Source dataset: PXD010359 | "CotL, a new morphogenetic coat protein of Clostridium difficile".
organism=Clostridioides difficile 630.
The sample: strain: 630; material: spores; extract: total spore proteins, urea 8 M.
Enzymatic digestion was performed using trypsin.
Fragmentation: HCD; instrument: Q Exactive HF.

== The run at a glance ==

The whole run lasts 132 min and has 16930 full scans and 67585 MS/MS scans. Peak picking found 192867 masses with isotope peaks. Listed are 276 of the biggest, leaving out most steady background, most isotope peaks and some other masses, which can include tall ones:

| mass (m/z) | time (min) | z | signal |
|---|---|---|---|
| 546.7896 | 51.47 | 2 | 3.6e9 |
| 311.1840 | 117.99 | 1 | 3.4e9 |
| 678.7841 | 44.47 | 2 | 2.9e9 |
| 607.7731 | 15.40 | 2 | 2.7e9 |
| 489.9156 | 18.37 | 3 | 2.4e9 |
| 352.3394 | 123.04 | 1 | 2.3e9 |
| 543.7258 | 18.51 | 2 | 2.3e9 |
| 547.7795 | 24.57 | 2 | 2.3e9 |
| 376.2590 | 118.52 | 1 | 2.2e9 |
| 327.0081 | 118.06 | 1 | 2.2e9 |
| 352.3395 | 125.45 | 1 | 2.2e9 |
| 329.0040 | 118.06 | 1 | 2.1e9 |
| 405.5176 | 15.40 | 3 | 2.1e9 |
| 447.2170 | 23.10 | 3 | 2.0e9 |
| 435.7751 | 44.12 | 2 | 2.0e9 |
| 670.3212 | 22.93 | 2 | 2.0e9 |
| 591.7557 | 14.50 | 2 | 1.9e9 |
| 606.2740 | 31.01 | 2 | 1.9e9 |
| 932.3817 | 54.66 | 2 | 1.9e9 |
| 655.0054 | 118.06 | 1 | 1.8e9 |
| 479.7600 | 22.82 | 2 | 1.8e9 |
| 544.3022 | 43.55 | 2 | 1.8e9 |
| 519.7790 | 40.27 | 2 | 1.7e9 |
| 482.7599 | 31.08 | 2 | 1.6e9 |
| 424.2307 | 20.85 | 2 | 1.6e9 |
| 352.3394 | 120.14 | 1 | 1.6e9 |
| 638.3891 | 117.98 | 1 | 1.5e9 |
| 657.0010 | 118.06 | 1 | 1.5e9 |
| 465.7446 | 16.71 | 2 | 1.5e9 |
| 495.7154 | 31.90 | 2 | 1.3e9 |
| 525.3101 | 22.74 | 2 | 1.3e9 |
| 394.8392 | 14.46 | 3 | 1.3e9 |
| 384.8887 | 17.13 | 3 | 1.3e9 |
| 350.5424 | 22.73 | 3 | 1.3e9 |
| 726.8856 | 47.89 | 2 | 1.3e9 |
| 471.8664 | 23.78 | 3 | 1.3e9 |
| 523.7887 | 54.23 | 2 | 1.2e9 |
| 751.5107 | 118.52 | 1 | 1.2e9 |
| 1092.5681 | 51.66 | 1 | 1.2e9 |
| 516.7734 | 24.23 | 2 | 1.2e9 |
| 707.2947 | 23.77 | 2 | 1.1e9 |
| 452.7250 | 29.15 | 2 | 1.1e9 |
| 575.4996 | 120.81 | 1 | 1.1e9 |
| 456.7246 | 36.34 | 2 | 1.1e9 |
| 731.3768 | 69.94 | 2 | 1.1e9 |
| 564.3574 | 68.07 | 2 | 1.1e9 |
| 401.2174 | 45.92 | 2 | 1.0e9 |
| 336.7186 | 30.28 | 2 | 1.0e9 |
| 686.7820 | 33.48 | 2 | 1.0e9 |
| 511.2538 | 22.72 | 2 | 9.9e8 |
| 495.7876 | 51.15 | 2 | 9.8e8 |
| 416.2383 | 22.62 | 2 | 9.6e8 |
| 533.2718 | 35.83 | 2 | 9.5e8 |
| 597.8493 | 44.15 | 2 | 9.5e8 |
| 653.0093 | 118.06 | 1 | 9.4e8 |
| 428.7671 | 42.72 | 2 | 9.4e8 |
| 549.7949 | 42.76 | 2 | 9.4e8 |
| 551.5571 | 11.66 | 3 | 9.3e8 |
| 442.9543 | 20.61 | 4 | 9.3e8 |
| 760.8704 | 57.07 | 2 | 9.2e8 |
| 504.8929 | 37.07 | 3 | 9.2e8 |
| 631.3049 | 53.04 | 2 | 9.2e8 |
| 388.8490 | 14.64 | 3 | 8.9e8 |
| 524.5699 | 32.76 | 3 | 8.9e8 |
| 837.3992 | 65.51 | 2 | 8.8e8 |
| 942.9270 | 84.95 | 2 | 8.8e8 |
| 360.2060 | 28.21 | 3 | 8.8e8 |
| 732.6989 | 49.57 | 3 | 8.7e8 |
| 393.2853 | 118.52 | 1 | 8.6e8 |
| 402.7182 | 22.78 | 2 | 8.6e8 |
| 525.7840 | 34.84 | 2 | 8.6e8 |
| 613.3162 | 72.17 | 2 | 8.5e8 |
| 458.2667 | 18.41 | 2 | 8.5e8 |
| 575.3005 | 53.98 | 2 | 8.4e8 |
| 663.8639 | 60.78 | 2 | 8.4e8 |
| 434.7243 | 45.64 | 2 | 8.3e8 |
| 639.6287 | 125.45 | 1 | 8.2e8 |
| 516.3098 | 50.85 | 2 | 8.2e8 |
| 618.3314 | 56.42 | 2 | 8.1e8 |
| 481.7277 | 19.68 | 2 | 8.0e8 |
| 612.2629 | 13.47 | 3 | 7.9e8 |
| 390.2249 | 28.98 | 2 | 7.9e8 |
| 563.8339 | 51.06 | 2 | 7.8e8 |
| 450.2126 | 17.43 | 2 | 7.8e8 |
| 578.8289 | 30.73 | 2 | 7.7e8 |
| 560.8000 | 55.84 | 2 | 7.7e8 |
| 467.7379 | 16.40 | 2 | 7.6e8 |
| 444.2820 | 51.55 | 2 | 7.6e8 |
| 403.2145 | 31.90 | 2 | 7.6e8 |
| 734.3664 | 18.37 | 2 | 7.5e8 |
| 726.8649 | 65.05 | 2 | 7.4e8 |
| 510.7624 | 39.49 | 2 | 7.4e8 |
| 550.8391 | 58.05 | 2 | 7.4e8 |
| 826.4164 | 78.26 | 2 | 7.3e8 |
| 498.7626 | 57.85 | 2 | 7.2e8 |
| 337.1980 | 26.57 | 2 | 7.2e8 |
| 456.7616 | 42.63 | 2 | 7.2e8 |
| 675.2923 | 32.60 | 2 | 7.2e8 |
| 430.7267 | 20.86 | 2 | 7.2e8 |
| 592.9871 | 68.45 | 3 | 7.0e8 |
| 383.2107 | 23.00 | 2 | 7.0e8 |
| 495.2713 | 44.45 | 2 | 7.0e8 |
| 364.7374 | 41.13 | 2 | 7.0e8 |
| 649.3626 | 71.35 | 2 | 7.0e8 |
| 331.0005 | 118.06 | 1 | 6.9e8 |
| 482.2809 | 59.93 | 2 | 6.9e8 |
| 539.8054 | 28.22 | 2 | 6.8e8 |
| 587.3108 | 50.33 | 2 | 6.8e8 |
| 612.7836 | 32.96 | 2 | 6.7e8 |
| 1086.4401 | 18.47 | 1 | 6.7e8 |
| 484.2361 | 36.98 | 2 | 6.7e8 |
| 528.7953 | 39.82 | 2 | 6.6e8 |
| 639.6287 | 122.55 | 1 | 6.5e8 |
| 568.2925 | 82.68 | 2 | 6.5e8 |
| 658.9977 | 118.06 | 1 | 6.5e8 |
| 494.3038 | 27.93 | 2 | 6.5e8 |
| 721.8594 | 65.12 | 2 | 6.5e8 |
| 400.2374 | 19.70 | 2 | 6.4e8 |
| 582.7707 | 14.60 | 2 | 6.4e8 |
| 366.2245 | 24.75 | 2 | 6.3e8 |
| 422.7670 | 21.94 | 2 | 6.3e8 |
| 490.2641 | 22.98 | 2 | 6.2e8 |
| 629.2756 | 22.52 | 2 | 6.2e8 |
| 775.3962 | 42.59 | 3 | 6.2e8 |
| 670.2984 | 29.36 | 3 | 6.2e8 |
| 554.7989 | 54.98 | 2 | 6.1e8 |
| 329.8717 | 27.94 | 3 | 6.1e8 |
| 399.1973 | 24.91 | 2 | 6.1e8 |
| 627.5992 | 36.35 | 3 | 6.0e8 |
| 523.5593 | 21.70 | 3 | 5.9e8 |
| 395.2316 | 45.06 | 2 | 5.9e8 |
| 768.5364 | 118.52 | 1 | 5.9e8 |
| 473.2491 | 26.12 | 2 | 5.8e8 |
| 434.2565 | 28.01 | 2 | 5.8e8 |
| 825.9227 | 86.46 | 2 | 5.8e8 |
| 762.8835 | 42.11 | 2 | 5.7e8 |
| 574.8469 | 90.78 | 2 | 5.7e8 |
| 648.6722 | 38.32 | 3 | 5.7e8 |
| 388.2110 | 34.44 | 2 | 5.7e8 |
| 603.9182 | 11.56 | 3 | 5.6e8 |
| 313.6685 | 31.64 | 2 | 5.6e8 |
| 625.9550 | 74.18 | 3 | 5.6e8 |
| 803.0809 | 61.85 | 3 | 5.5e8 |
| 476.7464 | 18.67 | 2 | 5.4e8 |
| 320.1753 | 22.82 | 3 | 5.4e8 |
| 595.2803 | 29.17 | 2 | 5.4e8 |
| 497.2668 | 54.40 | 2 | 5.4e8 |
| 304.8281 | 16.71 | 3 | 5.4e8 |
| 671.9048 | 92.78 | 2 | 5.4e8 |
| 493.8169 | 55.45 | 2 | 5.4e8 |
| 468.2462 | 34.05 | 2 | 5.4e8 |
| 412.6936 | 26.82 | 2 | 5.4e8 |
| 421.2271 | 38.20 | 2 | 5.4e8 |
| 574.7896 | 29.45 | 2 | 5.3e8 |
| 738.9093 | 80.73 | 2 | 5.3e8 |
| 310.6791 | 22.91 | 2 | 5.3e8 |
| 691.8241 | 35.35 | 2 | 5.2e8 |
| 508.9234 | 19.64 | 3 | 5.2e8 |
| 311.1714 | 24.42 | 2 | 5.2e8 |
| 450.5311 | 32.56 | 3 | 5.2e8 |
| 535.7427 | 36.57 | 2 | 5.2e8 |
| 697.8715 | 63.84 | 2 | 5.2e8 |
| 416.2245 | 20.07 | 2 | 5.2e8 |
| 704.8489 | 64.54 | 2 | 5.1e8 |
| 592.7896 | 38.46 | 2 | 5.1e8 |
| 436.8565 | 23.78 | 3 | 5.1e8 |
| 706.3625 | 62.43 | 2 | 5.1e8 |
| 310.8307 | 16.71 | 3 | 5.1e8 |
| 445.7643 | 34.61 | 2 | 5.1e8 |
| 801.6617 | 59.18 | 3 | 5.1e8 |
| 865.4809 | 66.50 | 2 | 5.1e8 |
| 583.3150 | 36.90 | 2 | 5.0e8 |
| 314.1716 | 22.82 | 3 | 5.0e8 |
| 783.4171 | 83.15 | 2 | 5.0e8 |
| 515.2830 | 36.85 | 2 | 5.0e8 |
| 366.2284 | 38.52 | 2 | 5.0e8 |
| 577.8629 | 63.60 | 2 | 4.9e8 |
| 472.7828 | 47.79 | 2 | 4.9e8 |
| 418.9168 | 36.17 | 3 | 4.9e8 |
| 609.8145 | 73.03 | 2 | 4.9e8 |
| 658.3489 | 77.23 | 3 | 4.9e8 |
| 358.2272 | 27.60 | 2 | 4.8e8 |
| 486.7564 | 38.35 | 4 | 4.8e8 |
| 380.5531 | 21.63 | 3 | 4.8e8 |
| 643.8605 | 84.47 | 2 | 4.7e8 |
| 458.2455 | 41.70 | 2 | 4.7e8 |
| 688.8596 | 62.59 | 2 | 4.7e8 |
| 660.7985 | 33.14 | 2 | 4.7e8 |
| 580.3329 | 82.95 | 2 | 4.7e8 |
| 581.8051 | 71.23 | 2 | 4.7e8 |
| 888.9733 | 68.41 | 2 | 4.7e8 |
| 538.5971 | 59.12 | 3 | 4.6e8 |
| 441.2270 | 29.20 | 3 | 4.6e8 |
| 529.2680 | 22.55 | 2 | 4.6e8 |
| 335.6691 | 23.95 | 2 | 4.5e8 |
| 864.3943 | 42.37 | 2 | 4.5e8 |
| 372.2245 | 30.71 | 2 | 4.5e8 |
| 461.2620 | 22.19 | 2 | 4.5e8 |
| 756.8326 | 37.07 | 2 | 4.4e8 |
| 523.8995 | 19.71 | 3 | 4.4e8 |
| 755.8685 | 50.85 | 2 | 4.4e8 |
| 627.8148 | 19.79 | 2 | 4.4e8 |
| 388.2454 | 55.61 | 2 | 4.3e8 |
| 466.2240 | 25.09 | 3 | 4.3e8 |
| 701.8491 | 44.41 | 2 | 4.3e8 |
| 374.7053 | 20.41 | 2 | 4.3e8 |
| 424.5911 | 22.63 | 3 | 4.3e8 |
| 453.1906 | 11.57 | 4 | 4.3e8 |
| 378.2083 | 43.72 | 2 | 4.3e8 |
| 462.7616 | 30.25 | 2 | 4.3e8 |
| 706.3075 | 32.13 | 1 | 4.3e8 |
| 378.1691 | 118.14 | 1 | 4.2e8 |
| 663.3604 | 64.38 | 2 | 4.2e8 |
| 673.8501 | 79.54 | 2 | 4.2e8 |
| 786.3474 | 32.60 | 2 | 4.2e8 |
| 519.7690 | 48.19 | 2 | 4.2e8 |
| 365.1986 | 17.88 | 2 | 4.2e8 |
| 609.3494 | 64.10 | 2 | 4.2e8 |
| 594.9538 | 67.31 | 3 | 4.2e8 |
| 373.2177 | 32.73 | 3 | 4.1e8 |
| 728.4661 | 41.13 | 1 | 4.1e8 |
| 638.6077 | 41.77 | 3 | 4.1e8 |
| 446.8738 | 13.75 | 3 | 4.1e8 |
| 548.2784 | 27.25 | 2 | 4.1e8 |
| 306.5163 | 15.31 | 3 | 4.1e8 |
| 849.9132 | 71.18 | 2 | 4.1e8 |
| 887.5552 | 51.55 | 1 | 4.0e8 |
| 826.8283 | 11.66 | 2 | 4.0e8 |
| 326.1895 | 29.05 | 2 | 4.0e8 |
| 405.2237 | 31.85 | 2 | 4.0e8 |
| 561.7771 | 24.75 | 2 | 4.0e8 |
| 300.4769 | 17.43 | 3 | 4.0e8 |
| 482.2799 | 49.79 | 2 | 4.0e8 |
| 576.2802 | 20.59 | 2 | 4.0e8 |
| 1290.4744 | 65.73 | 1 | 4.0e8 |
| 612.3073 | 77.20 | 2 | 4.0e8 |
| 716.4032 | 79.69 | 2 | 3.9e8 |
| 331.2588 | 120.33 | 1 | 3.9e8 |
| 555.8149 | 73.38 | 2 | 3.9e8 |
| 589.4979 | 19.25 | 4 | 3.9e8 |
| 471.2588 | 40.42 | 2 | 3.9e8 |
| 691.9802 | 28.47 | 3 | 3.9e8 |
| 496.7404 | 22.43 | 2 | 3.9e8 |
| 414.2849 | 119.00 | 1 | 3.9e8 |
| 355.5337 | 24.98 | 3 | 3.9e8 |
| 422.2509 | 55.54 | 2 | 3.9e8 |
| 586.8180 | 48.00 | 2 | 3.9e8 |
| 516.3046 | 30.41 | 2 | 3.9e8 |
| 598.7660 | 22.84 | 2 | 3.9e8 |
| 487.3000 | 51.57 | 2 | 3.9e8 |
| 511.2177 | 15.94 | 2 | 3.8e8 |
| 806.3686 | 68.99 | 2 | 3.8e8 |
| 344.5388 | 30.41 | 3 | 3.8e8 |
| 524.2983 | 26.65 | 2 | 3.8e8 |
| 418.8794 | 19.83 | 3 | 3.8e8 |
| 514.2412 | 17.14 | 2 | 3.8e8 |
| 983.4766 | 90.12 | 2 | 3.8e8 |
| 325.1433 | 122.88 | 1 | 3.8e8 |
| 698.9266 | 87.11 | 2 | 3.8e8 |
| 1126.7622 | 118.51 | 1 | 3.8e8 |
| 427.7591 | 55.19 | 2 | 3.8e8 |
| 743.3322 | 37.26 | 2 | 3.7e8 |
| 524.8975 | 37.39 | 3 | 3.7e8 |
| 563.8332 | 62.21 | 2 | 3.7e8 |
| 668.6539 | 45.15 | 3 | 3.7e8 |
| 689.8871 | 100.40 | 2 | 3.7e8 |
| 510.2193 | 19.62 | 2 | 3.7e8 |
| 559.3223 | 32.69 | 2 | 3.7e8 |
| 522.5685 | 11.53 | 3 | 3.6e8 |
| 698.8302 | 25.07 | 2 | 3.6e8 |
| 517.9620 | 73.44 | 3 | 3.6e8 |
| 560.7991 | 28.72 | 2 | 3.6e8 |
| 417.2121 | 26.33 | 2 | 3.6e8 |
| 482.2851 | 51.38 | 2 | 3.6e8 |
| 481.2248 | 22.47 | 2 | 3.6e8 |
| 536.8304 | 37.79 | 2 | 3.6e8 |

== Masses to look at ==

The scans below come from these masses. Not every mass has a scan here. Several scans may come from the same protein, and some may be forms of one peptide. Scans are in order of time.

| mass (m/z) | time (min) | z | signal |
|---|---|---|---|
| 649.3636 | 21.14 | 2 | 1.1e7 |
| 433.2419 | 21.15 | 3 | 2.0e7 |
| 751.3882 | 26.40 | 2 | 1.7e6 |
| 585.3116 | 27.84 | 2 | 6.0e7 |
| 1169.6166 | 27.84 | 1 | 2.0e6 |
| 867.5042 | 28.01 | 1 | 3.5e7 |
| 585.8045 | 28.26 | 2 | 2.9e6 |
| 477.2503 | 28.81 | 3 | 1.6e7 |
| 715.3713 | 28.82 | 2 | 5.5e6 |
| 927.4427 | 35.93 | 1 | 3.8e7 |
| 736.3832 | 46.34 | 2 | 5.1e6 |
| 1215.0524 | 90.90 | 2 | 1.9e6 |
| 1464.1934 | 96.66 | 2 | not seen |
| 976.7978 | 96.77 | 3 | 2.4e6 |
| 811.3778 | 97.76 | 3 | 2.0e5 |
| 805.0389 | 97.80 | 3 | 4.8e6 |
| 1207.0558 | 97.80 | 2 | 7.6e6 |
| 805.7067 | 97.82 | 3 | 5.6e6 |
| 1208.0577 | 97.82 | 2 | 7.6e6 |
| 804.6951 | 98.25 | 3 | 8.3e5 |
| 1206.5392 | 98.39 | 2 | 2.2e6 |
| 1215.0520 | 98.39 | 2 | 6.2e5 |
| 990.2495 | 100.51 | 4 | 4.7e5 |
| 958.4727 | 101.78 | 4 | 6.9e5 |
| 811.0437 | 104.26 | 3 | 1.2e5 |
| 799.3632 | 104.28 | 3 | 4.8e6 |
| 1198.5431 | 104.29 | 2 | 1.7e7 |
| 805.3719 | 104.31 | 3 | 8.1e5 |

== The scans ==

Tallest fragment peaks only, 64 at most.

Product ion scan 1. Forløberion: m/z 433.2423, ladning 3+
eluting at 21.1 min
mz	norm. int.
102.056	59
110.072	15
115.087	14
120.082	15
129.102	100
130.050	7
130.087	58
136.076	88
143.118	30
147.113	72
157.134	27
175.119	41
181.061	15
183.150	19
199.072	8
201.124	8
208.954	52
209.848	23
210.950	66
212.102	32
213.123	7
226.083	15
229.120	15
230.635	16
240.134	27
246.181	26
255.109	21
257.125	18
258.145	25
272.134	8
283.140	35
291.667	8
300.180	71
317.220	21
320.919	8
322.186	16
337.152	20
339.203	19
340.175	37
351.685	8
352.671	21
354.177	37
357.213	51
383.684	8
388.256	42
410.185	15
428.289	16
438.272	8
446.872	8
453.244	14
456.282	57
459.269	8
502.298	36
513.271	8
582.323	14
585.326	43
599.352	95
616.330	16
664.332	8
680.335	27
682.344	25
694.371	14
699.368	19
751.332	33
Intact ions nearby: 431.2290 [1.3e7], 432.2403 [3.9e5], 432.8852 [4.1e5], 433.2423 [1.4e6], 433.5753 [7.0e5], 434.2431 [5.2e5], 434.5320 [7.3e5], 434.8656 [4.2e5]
Interpretation: KEVVENPNAAVK (confident)
From: (R)-2-hydroxyisocaproyl-CoA dehydratase beta subunit (hadC, Q5U923)
Fragment matches:
147.113	y1
246.181	y2
317.220	y3
388.256	y4
502.298	y5
599.352	y6
300.180	y6 2+
258.145	b2
357.213	b3
456.282	b4
585.326	b5
699.368	b6
129.102	y1-H2O
130.087	y1-NH3
582.323	y6-NH3
291.667	y6-NH3 2+
240.134	b2-H2O
339.203	b3-H2O
438.272	b4-H2O
682.344	b6-NH3
428.289	a4
257.125	internal NAA
283.140	internal PNA
354.177	internal PNAA
453.244	internal PNAAV
102.056	immonium E

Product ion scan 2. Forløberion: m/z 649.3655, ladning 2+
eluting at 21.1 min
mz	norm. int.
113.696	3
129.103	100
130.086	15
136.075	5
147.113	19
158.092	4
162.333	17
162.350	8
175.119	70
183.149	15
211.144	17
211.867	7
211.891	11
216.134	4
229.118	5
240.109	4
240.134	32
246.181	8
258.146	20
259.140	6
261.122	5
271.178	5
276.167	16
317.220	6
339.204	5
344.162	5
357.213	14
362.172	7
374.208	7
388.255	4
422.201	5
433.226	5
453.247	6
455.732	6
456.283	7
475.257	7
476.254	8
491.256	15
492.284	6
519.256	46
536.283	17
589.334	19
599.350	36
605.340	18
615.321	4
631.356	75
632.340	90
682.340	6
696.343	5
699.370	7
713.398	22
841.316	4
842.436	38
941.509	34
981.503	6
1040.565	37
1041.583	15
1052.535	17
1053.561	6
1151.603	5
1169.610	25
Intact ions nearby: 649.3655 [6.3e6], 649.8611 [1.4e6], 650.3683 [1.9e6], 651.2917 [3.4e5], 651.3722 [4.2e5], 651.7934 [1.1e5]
Same neutral mass as scan 1, in a different charge state and at about the same time. The peaks in common include that scan's b3, b4, b6, y1, y2, y3, y4 and y6.
Interpretation: KEVVENPNAAVK (probable)
From: (R)-2-hydroxyisocaproyl-CoA dehydratase beta subunit (hadC, Q5U923)
Fragment matches:
147.113	y1
246.181	y2
317.220	y3
388.255	y4
599.350	y6
713.398	y7
842.436	y8
941.509	y9
1040.565	y10
1169.610	y11
258.146	b2
357.213	b3
456.283	b4
699.370	b6
455.732	b8 2+
981.503	b9
491.256	b9 2+
1052.535	b10
1151.603	b11
129.103	y1-H2O
130.086	y1-NH3
240.134	b2-H2O
339.204	b3-H2O
682.340	b6-NH3
453.247	internal PNAAV

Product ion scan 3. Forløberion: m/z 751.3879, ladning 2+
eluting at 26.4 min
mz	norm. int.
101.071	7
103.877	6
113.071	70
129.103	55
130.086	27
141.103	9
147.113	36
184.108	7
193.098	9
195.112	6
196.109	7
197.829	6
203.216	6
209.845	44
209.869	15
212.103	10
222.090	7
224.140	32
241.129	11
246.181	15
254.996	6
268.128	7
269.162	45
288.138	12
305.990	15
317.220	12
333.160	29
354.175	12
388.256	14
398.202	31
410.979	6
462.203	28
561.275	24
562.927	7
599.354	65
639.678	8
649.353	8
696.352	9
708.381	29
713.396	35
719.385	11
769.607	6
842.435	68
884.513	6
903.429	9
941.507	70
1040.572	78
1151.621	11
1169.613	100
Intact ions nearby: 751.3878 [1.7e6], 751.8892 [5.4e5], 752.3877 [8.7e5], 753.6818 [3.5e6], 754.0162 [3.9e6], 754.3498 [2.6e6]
Relative to scan 2, the neutral mass is about 204.04 Da heavier. Recurring here: that scan's y3, y4, y6, y7, y8, y9, y10 and y11. Shifted by that mass: that scan's b2 to 462.203 (b3 here), b6 to 903.429 (b7 here).
Interpretation: [Carbamidomethyl]-M[Oxidation]KEVVENPNAAVK (likely); M[Oxidation]K[Carbamidomethyl]EVVENPNAAVK (unlikely)
From: (R)-2-hydroxyisocaproyl-CoA dehydratase beta subunit (hadC, Q5U923)
Fragment matches (top candidate):
147.113	y1
246.181	y2
317.220	y3
388.256	y4
599.354	y6
713.396	y7
842.435	y8
941.507	y9
1040.572	y10
1169.613	y11
649.353	y12 2+
333.160	b2
462.203	b3
561.275	b4
903.429	b7
129.103	y1-H2O
130.086	y1-NH3
1151.621	y11-H2O
269.162	b2-CH4SO
398.202	b3-CH4SO
184.108	internal NP-CO
212.103	internal NP

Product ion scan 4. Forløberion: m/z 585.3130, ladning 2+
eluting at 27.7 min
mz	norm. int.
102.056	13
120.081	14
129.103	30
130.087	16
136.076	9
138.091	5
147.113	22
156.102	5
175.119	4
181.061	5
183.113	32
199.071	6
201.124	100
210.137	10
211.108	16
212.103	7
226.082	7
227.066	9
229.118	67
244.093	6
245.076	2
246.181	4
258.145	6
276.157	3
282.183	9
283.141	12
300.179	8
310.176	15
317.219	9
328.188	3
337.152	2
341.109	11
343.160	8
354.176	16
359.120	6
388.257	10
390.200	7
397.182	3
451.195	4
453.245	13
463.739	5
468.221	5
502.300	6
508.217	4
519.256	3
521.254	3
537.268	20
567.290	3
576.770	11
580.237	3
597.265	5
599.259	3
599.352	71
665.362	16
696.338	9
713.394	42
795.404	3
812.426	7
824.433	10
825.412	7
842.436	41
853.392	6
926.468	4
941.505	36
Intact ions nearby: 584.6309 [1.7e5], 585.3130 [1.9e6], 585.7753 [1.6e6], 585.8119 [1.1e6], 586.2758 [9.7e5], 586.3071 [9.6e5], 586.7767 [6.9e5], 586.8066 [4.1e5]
Relative to scan 1, this peptide measures about 128.09 Da lighter. Recurring here: scan 1's y1, y2, y3, y4, y5, y6 and y6 2+. Moved by the same mass: scan 1's b3 to 229.118 (b2 here), b4 to 328.188 (b3 here).
Interpretation: EVVENPNAAVK (confident)
From: (R)-2-hydroxyisocaproyl-CoA dehydratase beta subunit (hadC, Q5U923)
Fragment matches:
147.113	y1
246.181	y2
317.219	y3
388.257	y4
502.300	y5
599.352	y6
300.179	y6 2+
713.394	y7
842.436	y8
941.505	y9
229.118	b2
328.188	b3
129.103	y1-H2O
130.087	y1-NH3
824.433	y8-H2O
825.412	y8-NH3
211.108	b2-H2O
310.176	b3-H2O
102.056	a1
201.124	a2
212.103	internal NP
226.082	internal EN-H2O
244.093	internal EN
283.141	internal PNA
343.160	internal VEN
354.176	internal PNAA
397.182	internal NPNA
453.245	internal PNAAV
Looks chimeric with: EDNFKFNEK, charge 2, m/z 585.78; its peaks: b2 245.076, y2 276.157, b3 359.120, y3 390.200, y4 537.268, y5 665.362, y6 812.426, y7 926.468

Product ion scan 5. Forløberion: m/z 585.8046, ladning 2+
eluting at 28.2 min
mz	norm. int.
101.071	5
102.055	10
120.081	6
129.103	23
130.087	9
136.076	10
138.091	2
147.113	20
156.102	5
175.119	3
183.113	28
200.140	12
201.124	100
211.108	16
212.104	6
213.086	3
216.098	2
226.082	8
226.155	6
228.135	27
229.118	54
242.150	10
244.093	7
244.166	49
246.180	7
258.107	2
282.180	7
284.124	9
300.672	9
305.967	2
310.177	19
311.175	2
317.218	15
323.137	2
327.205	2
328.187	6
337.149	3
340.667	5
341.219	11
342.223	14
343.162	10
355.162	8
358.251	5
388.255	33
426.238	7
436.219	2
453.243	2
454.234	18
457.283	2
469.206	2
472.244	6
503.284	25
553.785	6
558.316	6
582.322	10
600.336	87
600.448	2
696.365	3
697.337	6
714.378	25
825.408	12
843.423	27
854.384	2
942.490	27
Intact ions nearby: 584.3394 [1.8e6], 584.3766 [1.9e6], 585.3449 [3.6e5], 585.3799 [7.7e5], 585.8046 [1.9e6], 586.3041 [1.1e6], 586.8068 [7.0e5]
Compared with scan 4, the neutral mass is about 0.98 Da heavier. Recurring here: scan 4's b2, b3, y1, y2, y3 and y4. Moved by the same mass, divided by the ion's charge: that scan's y5 to 503.284, y6 to 600.336, y6 2+ to 300.672, y7 to 714.378, y8 to 843.423.
Interpretation: EVVENPN[Deamidated]AAVK (confident)
From: (R)-2-hydroxyisocaproyl-CoA dehydratase beta subunit (hadC, Q5U923)
Fragment matches:
147.113	y1
246.180	y2
317.218	y3
388.255	y4
503.284	y5
600.336	y6
300.672	y6 2+
714.378	y7
843.423	y8
942.490	y9
229.118	b2
328.187	b3
854.384	b8
129.103	y1-H2O
130.087	y1-NH3
825.408	y8-H2O
211.108	b2-H2O
310.177	b3-H2O
102.055	a1
201.124	a2
212.104	internal NP
213.086	internal PN[Deamidated]
216.098	internal EN-CO
226.082	internal EN-H2O
242.150	internal AAV
244.093	internal EN
258.107	internal N[Deamidated]AA
284.124	internal PN[Deamidated]A
343.162	internal VEN
355.162	internal PN[Deamidated]AA

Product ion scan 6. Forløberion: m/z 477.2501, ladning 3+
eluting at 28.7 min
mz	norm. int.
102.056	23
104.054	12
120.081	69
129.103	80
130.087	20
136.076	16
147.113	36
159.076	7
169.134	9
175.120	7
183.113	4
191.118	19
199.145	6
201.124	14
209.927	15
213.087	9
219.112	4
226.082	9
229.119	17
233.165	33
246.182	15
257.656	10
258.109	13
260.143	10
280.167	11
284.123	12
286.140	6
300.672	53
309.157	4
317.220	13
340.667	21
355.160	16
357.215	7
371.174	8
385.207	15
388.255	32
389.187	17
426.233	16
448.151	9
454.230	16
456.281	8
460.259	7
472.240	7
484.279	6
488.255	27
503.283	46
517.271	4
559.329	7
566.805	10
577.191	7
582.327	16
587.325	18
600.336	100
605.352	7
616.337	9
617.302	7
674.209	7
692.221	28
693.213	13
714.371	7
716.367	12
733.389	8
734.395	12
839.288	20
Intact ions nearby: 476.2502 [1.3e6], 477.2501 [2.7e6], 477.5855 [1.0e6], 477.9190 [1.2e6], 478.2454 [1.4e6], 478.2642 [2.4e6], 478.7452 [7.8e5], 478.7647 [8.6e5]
Against scan 5, this peptide measures about 259.13 Da heavier. The peaks in common include that scan's y1, y2, y3, y4, y5, y6 and y6 2+. Shifted by that mass: that scan's b2 to 488.255 (b4 here), b3 to 587.325 (b5 here).
Interpretation: MKEVVENPN[Deamidated]AAVK (confident)
From: (R)-2-hydroxyisocaproyl-CoA dehydratase beta subunit (hadC, Q5U923)
Fragment matches:
147.113	y1
246.182	y2
317.220	y3
388.255	y4
503.283	y5
600.336	y6
300.672	y6 2+
260.143	b2
389.187	b3
488.255	b4
587.325	b5
716.367	b6
129.103	y1-H2O
130.087	y1-NH3
371.174	b3-H2O
460.259	a4
559.329	a5
258.109	internal N[Deamidated]AA
284.123	internal PN[Deamidated]A
355.160	internal PN[Deamidated]AA
357.215	internal KEV
454.230	internal PN[Deamidated]AAV
456.281	internal KEVV
102.056	immonium E
104.054	immonium M

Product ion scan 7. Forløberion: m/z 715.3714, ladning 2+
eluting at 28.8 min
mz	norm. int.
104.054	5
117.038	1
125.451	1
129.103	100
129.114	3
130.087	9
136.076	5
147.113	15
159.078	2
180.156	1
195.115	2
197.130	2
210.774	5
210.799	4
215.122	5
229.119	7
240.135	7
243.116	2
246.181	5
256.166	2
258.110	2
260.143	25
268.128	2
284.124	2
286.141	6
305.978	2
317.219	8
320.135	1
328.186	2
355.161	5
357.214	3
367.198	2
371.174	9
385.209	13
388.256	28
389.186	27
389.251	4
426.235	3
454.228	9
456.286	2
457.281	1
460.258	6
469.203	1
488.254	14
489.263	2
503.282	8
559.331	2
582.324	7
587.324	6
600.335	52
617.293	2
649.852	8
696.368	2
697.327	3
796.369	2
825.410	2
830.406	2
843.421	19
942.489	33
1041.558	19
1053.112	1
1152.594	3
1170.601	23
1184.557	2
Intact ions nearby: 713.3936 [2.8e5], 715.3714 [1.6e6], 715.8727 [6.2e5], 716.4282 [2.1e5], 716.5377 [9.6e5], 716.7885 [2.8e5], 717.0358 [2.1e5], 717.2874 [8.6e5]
Same neutral mass as scan 6, in a different charge state and at about the same time. Shared peaks include scan 6's b4, b5, y1, y2, y3, y4, y5 and y6.
Interpretation: MKEVVENPN[Deamidated]AAVK (confident)
From: (R)-2-hydroxyisocaproyl-CoA dehydratase beta subunit (hadC, Q5U923)
Fragment matches:
147.113	y1
246.181	y2
317.219	y3
388.256	y4
503.282	y5
600.335	y6
843.421	y8
942.489	y9
1041.558	y10
1170.601	y11
649.852	y12 2+
260.143	b2
389.186	b3
488.254	b4
587.324	b5
830.406	b7
1184.557	b11
129.103	y1-H2O
130.087	y1-NH3
825.410	y8-H2O
1152.594	y11-H2O
243.116	b2-NH3
371.174	b3-H2O
460.258	a4
559.331	a5
229.119	internal EV
258.110	internal N[Deamidated]AA
284.124	internal PN[Deamidated]A
328.186	internal EVV
355.161	internal PN[Deamidated]AA
357.214	internal KEV
454.228	internal PN[Deamidated]AAV
104.054	immonium M

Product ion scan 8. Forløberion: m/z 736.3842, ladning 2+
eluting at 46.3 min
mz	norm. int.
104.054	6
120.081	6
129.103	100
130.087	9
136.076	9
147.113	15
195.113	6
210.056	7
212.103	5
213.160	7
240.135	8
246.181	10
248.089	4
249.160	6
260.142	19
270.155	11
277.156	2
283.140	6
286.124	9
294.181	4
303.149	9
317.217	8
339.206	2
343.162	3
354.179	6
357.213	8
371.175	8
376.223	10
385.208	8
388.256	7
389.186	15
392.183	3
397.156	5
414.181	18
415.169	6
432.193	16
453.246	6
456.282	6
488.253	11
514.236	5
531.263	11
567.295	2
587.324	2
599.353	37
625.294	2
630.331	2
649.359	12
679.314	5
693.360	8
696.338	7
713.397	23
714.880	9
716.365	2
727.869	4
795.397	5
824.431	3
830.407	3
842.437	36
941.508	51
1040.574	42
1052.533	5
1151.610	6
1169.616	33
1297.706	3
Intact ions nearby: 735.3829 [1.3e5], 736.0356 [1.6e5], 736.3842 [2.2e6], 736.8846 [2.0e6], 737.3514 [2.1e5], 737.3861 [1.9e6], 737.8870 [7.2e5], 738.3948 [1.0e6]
Relative to scan 6, this peptide measures about 42.03 Da heavier. Shared peaks include that scan's y1, y2, y3 and y4.
Interpretation: [Carbamyl]-MKEVVENPNAAVK (probable)
From: (R)-2-hydroxyisocaproyl-CoA dehydratase beta subunit (hadC, Q5U923)
Fragment matches:
147.113	y1
246.181	y2
317.217	y3
388.256	y4
599.353	y6
713.397	y7
842.437	y8
941.508	y9
1040.574	y10
1169.616	y11
1297.706	y12
649.359	y12 2+
303.149	b2
432.193	b3
531.263	b4
630.331	b5
129.103	y1-H2O
130.087	y1-NH3
824.431	y8-H2O
1151.610	y11-H2O
286.124	b2-NH3
414.181	b3-H2O
415.169	b3-NH3
514.236	b4-NH3
727.869	precursor-NH3 2+
212.103	internal NP
283.140	internal PNA
339.206	internal KEV-H2O
343.162	internal VEN
354.179	internal PNAA
357.213	internal KEV
453.246	internal PNAAV
456.282	internal KEVV
104.054	immonium M

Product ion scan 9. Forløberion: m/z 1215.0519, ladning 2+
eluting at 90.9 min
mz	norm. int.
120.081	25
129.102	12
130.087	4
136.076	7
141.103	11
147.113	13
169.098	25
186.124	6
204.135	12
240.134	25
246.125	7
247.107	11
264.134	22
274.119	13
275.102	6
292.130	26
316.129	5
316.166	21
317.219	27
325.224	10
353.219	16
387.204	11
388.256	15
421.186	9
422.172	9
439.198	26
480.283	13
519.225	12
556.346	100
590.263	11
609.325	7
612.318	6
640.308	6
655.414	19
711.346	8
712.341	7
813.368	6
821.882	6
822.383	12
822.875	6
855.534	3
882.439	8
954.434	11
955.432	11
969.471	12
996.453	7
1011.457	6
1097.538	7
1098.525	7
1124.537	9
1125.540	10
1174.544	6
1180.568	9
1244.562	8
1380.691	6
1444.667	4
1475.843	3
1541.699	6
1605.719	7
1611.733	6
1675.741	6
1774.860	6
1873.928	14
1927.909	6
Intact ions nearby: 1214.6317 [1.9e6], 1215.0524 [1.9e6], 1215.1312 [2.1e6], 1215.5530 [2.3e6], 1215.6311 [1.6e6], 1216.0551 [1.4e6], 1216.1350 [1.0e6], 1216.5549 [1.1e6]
Interpretation: QYFPAFAC[Carbamidomethyl]SIM[Oxidation]QSC[Carbamidomethyl]LEYGLK (confident)
From: (R)-2-hydroxyisocaproyl-CoA dehydratase beta subunit (hadC, Q5U923)
Fragment matches:
147.113	y1
317.219	y3
480.283	y4
609.325	y5
882.439	y7
969.471	y8
1097.538	y9
1244.562	y10
1675.741	y14
292.130	b2
439.198	b3
129.102	y1-H2O
130.087	y1-NH3
1180.568	y10-CH4SO
1380.691	y12-CH4SO
274.119	b2-H2O
275.102	b2-NH3
421.186	b3-H2O
422.172	b3-NH3
519.225	b4-NH3
590.263	b5-NH3
264.134	a2
316.166	internal FPA
387.204	internal PAFA
120.081	immonium F
136.076	immonium Y

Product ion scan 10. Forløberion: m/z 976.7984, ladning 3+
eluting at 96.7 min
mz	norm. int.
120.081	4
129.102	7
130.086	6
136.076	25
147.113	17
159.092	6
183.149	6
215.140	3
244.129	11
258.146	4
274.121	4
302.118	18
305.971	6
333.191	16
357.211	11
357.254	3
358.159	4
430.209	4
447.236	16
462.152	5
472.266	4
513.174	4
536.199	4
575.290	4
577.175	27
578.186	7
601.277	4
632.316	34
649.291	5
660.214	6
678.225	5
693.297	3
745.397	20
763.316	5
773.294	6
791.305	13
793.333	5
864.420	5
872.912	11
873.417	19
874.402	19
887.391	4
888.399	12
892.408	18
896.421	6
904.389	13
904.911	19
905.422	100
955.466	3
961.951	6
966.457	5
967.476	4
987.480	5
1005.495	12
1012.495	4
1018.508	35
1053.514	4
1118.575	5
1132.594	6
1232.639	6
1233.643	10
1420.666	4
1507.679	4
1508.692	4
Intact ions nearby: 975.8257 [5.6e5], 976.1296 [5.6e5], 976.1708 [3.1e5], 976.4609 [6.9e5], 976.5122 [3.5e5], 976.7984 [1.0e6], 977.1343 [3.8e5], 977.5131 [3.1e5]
Interpretation: GAYDELSGVIIPGM[Oxidation]C[Carbamidomethyl]DTLIC[Carbamidomethyl]LGQNWK with an M+2 precursor (confident)
From: (R)-2-hydroxyisocaproyl-CoA dehydratase beta subunit (hadC, Q5U923)
Fragment matches:
147.113	y1
333.191	y2
447.236	y3
575.290	y4
632.316	y5
745.397	y6
905.422	y7
1018.508	y8
1232.639	y10
1507.679	y12
904.911	y15 2+
536.199	b5
649.291	b6
793.333	b8
892.408	b9
1005.495	b10
1118.575	b11
129.102	y1-H2O
130.086	y1-NH3
430.209	y3-NH3
888.399	y7-NH3
872.912	y15-CH4SO 2+
274.121	b3-H2O
874.402	b9-H2O
987.480	b10-H2O
215.140	internal TL
244.129	internal SGV
258.146	internal LSG
302.118	internal PGM[Oxidation]
357.211	internal LSGV
358.159	internal DEL
577.175	internal PGM[Oxidation]C[Carbamidomethyl]D
678.225	internal PGM[Oxidation]C[Carbamidomethyl]DT
136.076	immonium Y
159.092	immonium W
873.417	y15-CH4SO 2+ 13C
1233.643	y10 13C
1508.692	y12 13C

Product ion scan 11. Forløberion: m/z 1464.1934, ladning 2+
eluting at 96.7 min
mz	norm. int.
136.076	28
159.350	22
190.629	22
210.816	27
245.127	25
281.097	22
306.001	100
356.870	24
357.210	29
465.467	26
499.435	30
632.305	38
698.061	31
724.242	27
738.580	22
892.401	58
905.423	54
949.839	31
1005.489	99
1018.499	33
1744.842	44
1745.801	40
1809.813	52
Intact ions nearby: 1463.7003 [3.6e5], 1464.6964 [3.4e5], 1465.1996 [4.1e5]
Interpretation: GAYDELSGVIIPGM[Oxidation]C[Carbamidomethyl]DTLIC[Carbamidomethyl]LGQNWK with an M+1 precursor (possible)
From: (R)-2-hydroxyisocaproyl-CoA dehydratase beta subunit (hadC, Q5U923), if the peptide is right
Fragment matches:
632.305	y5
905.423	y7
1018.499	y8
892.401	b9
1005.489	b10
357.210	internal LSGV
136.076	immonium Y

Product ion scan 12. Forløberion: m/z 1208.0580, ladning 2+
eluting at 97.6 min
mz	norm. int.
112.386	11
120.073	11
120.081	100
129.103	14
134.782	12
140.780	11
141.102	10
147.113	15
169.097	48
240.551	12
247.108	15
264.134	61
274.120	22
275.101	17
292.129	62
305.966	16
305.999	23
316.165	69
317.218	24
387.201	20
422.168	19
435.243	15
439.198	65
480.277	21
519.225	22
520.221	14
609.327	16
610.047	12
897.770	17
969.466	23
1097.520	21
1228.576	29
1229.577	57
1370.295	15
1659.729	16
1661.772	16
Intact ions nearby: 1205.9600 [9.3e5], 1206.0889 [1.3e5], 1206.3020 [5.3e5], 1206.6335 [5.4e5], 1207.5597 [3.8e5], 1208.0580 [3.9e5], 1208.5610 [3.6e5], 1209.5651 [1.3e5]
Interpretation: QYFPAFAC[Carbamidomethyl]SIMQSC[Carbamidomethyl]LEYGLK with an M+2 precursor (confident)
From: (R)-2-hydroxyisocaproyl-CoA dehydratase beta subunit (hadC, Q5U923)
Fragment matches:
147.113	y1
317.218	y3
480.277	y4
609.327	y5
969.466	y8
1097.520	y9
1228.576	y10
1659.729	y14
292.129	b2
439.198	b3
129.103	y1-H2O
274.120	b2-H2O
275.101	b2-NH3
422.168	b3-NH3
519.225	b4-NH3
264.134	a2
141.102	internal PA-CO
169.097	internal PA
316.165	internal FPA
387.201	internal PAFA
120.081	immonium F
1229.577	y10 13C

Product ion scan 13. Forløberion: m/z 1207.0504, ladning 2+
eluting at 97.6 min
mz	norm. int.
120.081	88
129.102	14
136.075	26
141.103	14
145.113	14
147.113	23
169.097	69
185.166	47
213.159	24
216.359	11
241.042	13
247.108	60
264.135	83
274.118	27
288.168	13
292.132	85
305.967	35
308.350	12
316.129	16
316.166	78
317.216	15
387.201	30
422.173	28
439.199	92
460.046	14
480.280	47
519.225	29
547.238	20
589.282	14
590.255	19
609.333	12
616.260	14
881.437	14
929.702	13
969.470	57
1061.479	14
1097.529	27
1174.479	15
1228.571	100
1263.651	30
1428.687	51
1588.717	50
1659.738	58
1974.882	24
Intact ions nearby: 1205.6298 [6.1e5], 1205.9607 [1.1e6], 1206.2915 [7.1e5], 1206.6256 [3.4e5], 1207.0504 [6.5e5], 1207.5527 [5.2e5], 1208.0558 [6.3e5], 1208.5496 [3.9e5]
Against scan 9, this peptide measures about 16.00 Da lighter. Shared peaks include scan 9's b2, b3, y1, y3, y4, y5, y8 and y9. Shifted by that mass: scan 9's y10 to 1228.571, y14 to 1659.738.
Interpretation: QYFPAFAC[Carbamidomethyl]SIMQSC[Carbamidomethyl]LEYGLK (confident)
From: (R)-2-hydroxyisocaproyl-CoA dehydratase beta subunit (hadC, Q5U923)
Fragment matches:
147.113	y1
317.216	y3
480.280	y4
609.333	y5
969.470	y8
1097.529	y9
1228.571	y10
1428.687	y12
1588.717	y13
1659.738	y14
1974.882	y17
1061.479	y18 2+
292.132	b2
439.199	b3
129.102	y1-H2O
274.118	b2-H2O
422.173	b3-NH3
519.225	b4-NH3
589.282	b5-H2O
590.255	b5-NH3
264.135	a2
141.103	internal PA-CO
169.097	internal PA
316.166	internal FPA
387.201	internal PAFA
120.081	immonium F
136.075	immonium Y

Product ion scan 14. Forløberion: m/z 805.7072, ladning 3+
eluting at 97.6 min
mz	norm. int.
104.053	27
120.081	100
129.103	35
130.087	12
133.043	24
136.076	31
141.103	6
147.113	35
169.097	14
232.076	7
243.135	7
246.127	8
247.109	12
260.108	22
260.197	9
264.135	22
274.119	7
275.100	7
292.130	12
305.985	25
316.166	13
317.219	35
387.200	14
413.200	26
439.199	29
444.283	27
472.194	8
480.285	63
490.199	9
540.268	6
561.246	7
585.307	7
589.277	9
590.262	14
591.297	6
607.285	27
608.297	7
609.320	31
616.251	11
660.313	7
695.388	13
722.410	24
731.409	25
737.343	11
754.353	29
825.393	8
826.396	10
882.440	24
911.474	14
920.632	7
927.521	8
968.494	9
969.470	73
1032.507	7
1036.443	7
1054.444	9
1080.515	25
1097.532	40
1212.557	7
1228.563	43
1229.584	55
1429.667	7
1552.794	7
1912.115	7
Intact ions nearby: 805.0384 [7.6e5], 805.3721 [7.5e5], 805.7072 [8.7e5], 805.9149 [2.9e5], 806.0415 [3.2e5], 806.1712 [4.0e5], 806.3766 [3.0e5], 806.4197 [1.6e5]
Interpretation: QYFPAFAC[Carbamidomethyl]SIMQSC[Carbamidomethyl]LEYGLK with an M+2 precursor (confident)
From: (R)-2-hydroxyisocaproyl-CoA dehydratase beta subunit (hadC, Q5U923)
Fragment matches:
147.113	y1
260.197	y2
317.219	y3
480.285	y4
609.320	y5
722.410	y6
882.440	y7
969.470	y8
1097.532	y9
1228.563	y10
292.130	b2
439.199	b3
607.285	b5
754.353	b6
825.393	b7
129.103	y1-H2O
130.087	y1-NH3
1080.515	y9-NH3
540.268	y9-H2O 2+
274.119	b2-H2O
275.100	b2-NH3
589.277	b5-H2O
590.262	b5-NH3
1054.444	b9-H2O
264.135	a2
141.103	internal PA-CO
169.097	internal PA
232.076	internal AC[Carbamidomethyl]
243.135	internal LE
260.108	internal MQ
316.166	internal FPA
387.200	internal PAFA
490.199	internal SC[Carbamidomethyl]LE
104.053	immonium M
120.081	immonium F
133.043	immonium C(cam)
136.076	immonium Y
826.396	b7 13C

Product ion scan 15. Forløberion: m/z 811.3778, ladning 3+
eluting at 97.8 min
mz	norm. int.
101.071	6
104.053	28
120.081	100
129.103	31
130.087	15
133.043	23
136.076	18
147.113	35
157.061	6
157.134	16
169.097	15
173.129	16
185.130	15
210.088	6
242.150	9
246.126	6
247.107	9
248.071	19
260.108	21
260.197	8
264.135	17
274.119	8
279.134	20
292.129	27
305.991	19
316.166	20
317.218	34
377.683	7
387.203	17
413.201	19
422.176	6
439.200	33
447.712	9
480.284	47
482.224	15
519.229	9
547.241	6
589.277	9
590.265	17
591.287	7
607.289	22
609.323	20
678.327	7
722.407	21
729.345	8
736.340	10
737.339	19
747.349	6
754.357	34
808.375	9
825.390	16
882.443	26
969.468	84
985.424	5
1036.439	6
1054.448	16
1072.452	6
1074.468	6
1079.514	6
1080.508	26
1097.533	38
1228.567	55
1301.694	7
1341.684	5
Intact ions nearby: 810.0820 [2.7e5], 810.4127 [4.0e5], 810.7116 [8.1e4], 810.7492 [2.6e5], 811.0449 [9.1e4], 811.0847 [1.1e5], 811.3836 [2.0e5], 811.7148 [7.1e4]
Interpretation: QYFPAFAC[Carbamidomethyl]SIM[Oxidation]QSC[Carbamidomethyl]LEYGLK with an M+3 precursor (confident)
From: (R)-2-hydroxyisocaproyl-CoA dehydratase beta subunit (hadC, Q5U923)
Fragment matches:
147.113	y1
260.197	y2
317.218	y3
480.284	y4
609.323	y5
722.407	y6
882.443	y7
969.468	y8
1097.533	y9
292.129	b2
439.200	b3
607.289	b5
754.357	b6
825.390	b7
985.424	b8
1072.452	b9
129.103	y1-H2O
130.087	y1-NH3
1079.514	y9-H2O
1080.508	y9-NH3
274.119	b2-H2O
422.176	b3-NH3
519.229	b4-NH3
589.277	b5-H2O
590.265	b5-NH3
736.340	b6-H2O
737.339	b6-NH3
808.375	b7-NH3
1054.448	b9-H2O
101.071	a1
264.135	a2
169.097	internal PA
248.071	internal C[Carbamidomethyl]S
316.166	internal FPA
387.203	internal PAFA
104.053	immonium M
120.081	immonium F
133.043	immonium C(cam)
136.076	immonium Y

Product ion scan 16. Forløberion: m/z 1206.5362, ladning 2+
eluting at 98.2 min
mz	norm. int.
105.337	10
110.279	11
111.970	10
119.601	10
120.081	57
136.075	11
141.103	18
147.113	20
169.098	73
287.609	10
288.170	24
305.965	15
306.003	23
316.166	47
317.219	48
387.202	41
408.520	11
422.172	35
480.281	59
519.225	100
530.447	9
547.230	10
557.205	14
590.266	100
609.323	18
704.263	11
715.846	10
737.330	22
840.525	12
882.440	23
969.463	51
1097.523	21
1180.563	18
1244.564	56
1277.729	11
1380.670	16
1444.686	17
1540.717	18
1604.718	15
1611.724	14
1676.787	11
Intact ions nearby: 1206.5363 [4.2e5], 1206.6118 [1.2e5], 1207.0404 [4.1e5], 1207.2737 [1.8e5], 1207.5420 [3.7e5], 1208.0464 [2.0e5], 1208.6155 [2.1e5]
Relative to scan 9, this peptide measures about 17.03 Da lighter. The peaks in common include scan 9's y1, y3, y4, y5, y7, y8, y9 and y10. Shifted by that mass: scan 9's b3 to 422.172.
Interpretation: [Gln->pyro-Glu]-QYFPAFAC[Carbamidomethyl]SIM[Oxidation]QSC[Carbamidomethyl]LEYGLK (confident)
From: (R)-2-hydroxyisocaproyl-CoA dehydratase beta subunit (hadC, Q5U923)
Fragment matches:
147.113	y1
317.219	y3
480.281	y4
609.323	y5
882.440	y7
969.463	y8
1097.523	y9
1244.564	y10
1444.686	y12
1604.718	y13
422.172	b3
519.225	b4
590.266	b5
737.330	b6
1180.563	y10-CH4SO
1540.717	y13-CH4SO
141.103	internal PA-CO
169.098	internal PA
316.166	internal FPA
387.202	internal PAFA
547.230	internal PAFAC[Carbamidomethyl]
120.081	immonium F
136.075	immonium Y

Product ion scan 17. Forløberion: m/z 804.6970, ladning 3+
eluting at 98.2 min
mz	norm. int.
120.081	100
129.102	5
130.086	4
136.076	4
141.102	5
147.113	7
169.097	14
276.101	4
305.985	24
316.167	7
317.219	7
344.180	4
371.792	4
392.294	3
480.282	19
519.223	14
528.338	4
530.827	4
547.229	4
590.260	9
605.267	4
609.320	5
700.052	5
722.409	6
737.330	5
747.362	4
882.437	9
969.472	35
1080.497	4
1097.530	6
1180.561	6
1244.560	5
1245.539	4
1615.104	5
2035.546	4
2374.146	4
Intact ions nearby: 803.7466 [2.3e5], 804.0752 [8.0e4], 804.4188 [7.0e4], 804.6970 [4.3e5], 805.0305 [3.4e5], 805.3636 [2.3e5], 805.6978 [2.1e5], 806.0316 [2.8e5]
The same neutral mass as scan 16, in a different charge state and at about the same time. Recurring here: scan 16's y1, y3, y4, y5, y7, y8, y9 and y10.
Interpretation: [Gln->pyro-Glu]-QYFPAFAC[Carbamidomethyl]SIM[Oxidation]QSC[Carbamidomethyl]LEYGLK (confident)
From: (R)-2-hydroxyisocaproyl-CoA dehydratase beta subunit (hadC, Q5U923)
Fragment matches:
147.113	y1
317.219	y3
480.282	y4
609.320	y5
722.409	y6
882.437	y7
969.472	y8
1097.530	y9
1244.560	y10
519.223	b4
590.260	b5
737.330	b6
129.102	y1-H2O
130.086	y1-NH3
1080.497	y9-NH3
1180.561	y10-CH4SO
141.102	internal PA-CO
169.097	internal PA
276.101	internal M[Oxidation]Q
316.167	internal FPA
547.229	internal PAFAC[Carbamidomethyl]
120.081	immonium F
136.076	immonium Y

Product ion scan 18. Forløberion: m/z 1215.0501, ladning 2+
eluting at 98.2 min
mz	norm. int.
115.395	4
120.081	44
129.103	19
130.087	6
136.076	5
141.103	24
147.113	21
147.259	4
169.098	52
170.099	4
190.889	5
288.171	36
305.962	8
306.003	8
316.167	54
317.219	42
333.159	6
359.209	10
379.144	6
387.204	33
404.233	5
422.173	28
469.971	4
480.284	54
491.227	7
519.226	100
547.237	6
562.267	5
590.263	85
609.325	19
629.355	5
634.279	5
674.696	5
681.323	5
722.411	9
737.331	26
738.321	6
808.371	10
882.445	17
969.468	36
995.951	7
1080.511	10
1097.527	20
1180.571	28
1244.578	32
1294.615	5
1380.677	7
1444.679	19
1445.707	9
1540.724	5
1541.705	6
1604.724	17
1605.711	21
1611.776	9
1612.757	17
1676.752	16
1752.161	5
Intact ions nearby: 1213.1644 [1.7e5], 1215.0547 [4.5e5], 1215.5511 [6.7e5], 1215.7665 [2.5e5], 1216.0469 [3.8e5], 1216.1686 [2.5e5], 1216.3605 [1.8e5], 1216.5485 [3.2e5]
The same precursor as scan 9, but 7 min later. Shared peaks include scan 9's y1, y3, y4, y5, y7, y8, y9 and y10.
Interpretation: QYFPAFAC[Carbamidomethyl]SIM[Oxidation]QSC[Carbamidomethyl]LEYGLK (confident)
From: (R)-2-hydroxyisocaproyl-CoA dehydratase beta subunit (hadC, Q5U923)
Fragment matches:
147.113	y1
317.219	y3
480.284	y4
609.325	y5
722.411	y6
882.445	y7
969.468	y8
1097.527	y9
1244.578	y10
1444.679	y12
1604.724	y13
995.951	y17 2+
129.103	y1-H2O
130.087	y1-NH3
1080.511	y9-NH3
1180.571	y10-CH4SO
1540.724	y13-CH4SO
422.173	b3-NH3
519.226	b4-NH3
590.263	b5-NH3
737.331	b6-NH3
808.371	b7-NH3
141.103	internal PA-CO
169.098	internal PA
316.167	internal FPA
379.144	internal FAC[Carbamidomethyl]
387.204	internal PAFA
547.237	internal PAFAC[Carbamidomethyl]
120.081	immonium F
136.076	immonium Y

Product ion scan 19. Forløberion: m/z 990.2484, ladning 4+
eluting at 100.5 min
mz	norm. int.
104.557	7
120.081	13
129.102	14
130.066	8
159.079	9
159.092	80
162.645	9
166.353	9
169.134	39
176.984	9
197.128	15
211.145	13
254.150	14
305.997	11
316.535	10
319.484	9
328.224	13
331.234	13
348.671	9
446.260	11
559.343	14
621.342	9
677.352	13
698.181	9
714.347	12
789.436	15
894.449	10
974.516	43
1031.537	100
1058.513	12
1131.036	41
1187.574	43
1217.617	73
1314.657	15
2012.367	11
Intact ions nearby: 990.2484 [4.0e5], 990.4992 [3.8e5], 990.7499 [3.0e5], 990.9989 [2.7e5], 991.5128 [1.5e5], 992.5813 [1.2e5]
Interpretation: KAIGC[Carbamidomethyl]FPVYC[Carbamidomethyl]PEEIIHAAGM[Oxidation]LPVGIWGGQTELDLAK with an M+1 precursor (probable)
From: (R)-2-hydroxyisocaproyl-CoA dehydratase beta subunit (hadC, Q5U923)
Fragment matches:
331.234	y3
446.260	y4
559.343	y5
789.436	y7
974.516	y9
1031.537	y10
1217.617	y11
1131.036	b20 2+
1187.574	b21 2+
129.102	y1-H2O
169.134	internal PV-CO
197.128	internal PV
211.145	internal LP
254.150	internal PVG
120.081	immonium F
159.092	immonium W

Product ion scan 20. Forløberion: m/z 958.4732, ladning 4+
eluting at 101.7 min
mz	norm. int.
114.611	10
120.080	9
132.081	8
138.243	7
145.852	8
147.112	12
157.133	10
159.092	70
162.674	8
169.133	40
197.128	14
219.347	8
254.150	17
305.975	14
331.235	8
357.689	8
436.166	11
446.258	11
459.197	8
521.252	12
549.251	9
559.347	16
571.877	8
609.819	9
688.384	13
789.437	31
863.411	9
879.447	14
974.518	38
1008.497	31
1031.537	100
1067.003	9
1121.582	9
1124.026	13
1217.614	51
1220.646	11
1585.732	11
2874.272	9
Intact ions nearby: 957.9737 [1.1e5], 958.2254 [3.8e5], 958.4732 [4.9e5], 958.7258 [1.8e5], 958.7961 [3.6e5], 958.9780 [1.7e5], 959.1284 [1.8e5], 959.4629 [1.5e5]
Interpretation: AIGC[Carbamidomethyl]FPVYC[Carbamidomethyl]PEEIIHAAGM[Oxidation]LPVGIWGGQTELDLAK with an M+2 precursor (probable)
From: (R)-2-hydroxyisocaproyl-CoA dehydratase beta subunit (hadC, Q5U923)
Fragment matches:
147.112	y1
331.235	y3
446.258	y4
559.347	y5
688.384	y6
789.437	y7
974.518	y9
1031.537	y10
1217.614	y11
549.251	b5
157.133	a2
521.252	a5
169.133	internal PV-CO
197.128	internal PV
254.150	internal PVG
120.080	immonium F
159.092	immonium W

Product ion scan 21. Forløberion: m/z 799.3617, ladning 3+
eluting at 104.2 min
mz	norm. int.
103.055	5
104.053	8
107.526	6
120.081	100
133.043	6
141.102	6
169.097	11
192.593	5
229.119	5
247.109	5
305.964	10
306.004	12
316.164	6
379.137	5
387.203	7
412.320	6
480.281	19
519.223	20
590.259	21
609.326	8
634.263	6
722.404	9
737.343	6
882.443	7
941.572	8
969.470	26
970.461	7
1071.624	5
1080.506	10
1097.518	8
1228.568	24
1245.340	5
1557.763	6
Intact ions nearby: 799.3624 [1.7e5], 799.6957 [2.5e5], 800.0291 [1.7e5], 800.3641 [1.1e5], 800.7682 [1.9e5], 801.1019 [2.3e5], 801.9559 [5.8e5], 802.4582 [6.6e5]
Against scan 16, the neutral mass is about 15.99 Da lighter. The peaks in common include scan 16's b4, b5, y4, y5, y7, y8 and y9. Shifted by that mass: scan 16's y10 to 1228.568.
Interpretation: [Gln->pyro-Glu]-QYFPAFAC[Carbamidomethyl]SIMQSC[Carbamidomethyl]LEYGLK (confident)
From: (R)-2-hydroxyisocaproyl-CoA dehydratase beta subunit (hadC, Q5U923)
Fragment matches:
480.281	y4
609.326	y5
722.404	y6
882.443	y7
969.470	y8
1097.518	y9
1228.568	y10
519.223	b4
590.259	b5
1080.506	y9-NH3
247.109	a2
141.102	internal PA-CO
169.097	internal PA
316.164	internal FPA
387.203	internal PAFA
634.263	internal PAFAC[Carbamidomethyl]S
104.053	immonium M
120.081	immonium F
133.043	immonium C(cam)

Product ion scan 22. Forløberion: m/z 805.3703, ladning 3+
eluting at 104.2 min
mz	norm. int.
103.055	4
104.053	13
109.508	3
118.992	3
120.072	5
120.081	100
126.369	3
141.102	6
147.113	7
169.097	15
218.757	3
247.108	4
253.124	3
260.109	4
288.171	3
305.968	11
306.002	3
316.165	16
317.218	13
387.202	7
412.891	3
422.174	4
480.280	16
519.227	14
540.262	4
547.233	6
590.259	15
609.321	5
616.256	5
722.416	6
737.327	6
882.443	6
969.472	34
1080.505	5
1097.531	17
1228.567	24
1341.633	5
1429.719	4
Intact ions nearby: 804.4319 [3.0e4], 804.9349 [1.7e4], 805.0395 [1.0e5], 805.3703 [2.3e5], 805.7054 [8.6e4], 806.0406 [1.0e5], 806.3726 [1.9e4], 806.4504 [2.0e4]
Interpretation: QYFPAFAC[Carbamidomethyl]SIMQSC[Carbamidomethyl]LEYGLK with an M+1 precursor (likely); Q[Deamidated]YFPAFAC[Carbamidomethyl]SIMQSC[Carbamidomethyl]LEYGLK (unlikely)
From: (R)-2-hydroxyisocaproyl-CoA dehydratase beta subunit (hadC, Q5U923)
Fragment matches (top candidate):
147.113	y1
317.218	y3
480.280	y4
609.321	y5
722.416	y6
882.443	y7
969.472	y8
1097.531	y9
1228.567	y10
1080.505	y9-NH3
540.262	y9-H2O 2+
422.174	b3-NH3
519.227	b4-NH3
590.259	b5-NH3
737.327	b6-NH3
141.102	internal PA-CO
169.097	internal PA
316.165	internal FPA
387.202	internal PAFA
547.233	internal PAFAC[Carbamidomethyl]
104.053	immonium M
120.081	immonium F

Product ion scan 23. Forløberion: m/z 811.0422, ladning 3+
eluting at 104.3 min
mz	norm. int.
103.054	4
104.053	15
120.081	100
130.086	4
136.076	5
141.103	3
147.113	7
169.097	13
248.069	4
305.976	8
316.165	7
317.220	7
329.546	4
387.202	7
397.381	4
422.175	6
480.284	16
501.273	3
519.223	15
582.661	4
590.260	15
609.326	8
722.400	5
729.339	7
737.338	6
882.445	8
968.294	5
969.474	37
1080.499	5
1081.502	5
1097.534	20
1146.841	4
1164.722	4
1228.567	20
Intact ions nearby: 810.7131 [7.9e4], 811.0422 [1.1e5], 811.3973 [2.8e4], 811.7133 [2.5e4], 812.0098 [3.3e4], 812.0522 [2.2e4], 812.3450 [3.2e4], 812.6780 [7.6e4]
Interpretation: QYFPAFAC[Carbamidomethyl]SIM[Oxidation]QSC[Carbamidomethyl]LEYGLK with an M+2 precursor (probable)
From: (R)-2-hydroxyisocaproyl-CoA dehydratase beta subunit (hadC, Q5U923)
Fragment matches:
147.113	y1
317.220	y3
480.284	y4
609.326	y5
882.445	y7
969.474	y8
1097.534	y9
130.086	y1-NH3
1080.499	y9-NH3
422.175	b3-NH3
519.223	b4-NH3
590.260	b5-NH3
737.338	b6-NH3
141.103	internal PA-CO
169.097	internal PA
248.069	internal C[Carbamidomethyl]S
316.165	internal FPA
387.202	internal PAFA
104.053	immonium M
120.081	immonium F
136.076	immonium Y
1081.502	y9-NH3 13C

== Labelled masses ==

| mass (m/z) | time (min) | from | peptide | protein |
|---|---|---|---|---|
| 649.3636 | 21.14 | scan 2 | KEVVENPNAAVK | hadC |
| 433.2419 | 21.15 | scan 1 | KEVVENPNAAVK | hadC |
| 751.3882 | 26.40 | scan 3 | [Carbamidomethyl]-M[Oxidation]KEVVENPNAAVK (site uncertain) | hadC |
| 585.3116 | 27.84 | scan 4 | EVVENPNAAVK | hadC |
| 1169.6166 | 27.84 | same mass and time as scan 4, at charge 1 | EVVENPNAAVK | hadC |
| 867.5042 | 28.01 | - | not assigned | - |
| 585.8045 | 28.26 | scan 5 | EVVENPN[Deamidated]AAVK | hadC |
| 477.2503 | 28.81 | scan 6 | MKEVVENPN[Deamidated]AAVK | hadC |
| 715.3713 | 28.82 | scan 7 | MKEVVENPN[Deamidated]AAVK | hadC |
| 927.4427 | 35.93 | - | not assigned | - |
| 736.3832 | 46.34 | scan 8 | [Carbamyl]-MKEVVENPNAAVK | hadC |
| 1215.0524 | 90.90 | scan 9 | QYFPAFAC[Carbamidomethyl]SIM[Oxidation]QSC[Carbamidomethyl]LEYGLK | hadC |
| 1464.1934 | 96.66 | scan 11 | GAYDELSGVIIPGM[Oxidation]C[Carbamidomethyl]DTLIC[Carbamidomethyl]LGQNWK with an M+1 precursor (uncertain) | hadC, if the peptide is right |
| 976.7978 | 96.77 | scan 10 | GAYDELSGVIIPGM[Oxidation]C[Carbamidomethyl]DTLIC[Carbamidomethyl]LGQNWK with an M+2 precursor | hadC |
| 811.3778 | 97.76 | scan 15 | QYFPAFAC[Carbamidomethyl]SIM[Oxidation]QSC[Carbamidomethyl]LEYGLK with an M+3 precursor | hadC |
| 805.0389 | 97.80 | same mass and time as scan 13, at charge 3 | QYFPAFAC[Carbamidomethyl]SIMQSC[Carbamidomethyl]LEYGLK | hadC |
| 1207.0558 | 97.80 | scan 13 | QYFPAFAC[Carbamidomethyl]SIMQSC[Carbamidomethyl]LEYGLK | hadC |
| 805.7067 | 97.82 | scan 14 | QYFPAFAC[Carbamidomethyl]SIMQSC[Carbamidomethyl]LEYGLK with an M+2 precursor | hadC |
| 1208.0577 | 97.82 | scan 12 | QYFPAFAC[Carbamidomethyl]SIMQSC[Carbamidomethyl]LEYGLK with an M+2 precursor | hadC |
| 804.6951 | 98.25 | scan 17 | [Gln->pyro-Glu]-QYFPAFAC[Carbamidomethyl]SIM[Oxidation]QSC[Carbamidomethyl]LEYGLK | hadC |
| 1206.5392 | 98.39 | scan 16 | [Gln->pyro-Glu]-QYFPAFAC[Carbamidomethyl]SIM[Oxidation]QSC[Carbamidomethyl]LEYGLK | hadC |
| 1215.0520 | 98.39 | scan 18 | QYFPAFAC[Carbamidomethyl]SIM[Oxidation]QSC[Carbamidomethyl]LEYGLK | hadC |
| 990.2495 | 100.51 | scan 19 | KAIGC[Carbamidomethyl]FPVYC[Carbamidomethyl]PEEIIHAAGM[Oxidation]LPVGIWGGQTELDLAK with an M+1 precursor | hadC |
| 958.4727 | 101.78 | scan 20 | AIGC[Carbamidomethyl]FPVYC[Carbamidomethyl]PEEIIHAAGM[Oxidation]LPVGIWGGQTELDLAK with an M+2 precursor | hadC |
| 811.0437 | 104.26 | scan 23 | QYFPAFAC[Carbamidomethyl]SIM[Oxidation]QSC[Carbamidomethyl]LEYGLK with an M+2 precursor | hadC |
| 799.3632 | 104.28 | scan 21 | [Gln->pyro-Glu]-QYFPAFAC[Carbamidomethyl]SIMQSC[Carbamidomethyl]LEYGLK | hadC |
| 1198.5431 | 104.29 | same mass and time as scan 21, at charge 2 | [Gln->pyro-Glu]-QYFPAFAC[Carbamidomethyl]SIMQSC[Carbamidomethyl]LEYGLK | hadC |
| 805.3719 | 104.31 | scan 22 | QYFPAFAC[Carbamidomethyl]SIMQSC[Carbamidomethyl]LEYGLK with an M+1 precursor (uncertain) | hadC |

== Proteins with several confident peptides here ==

- Scans 1, 2, 3, 4, 5, 6, 7, 8, 9, 10, 12, 13, 14, 15, 16, 17, 18, 19, 20, 21, 22 and 23: 7 peptides of (R)-2-hydroxyisocaproyl-CoA dehydratase beta subunit (hadC, Q5U923). These scans cover residues 8-20 and 29-110 of its 375 residues. Scan 11 may belong here too.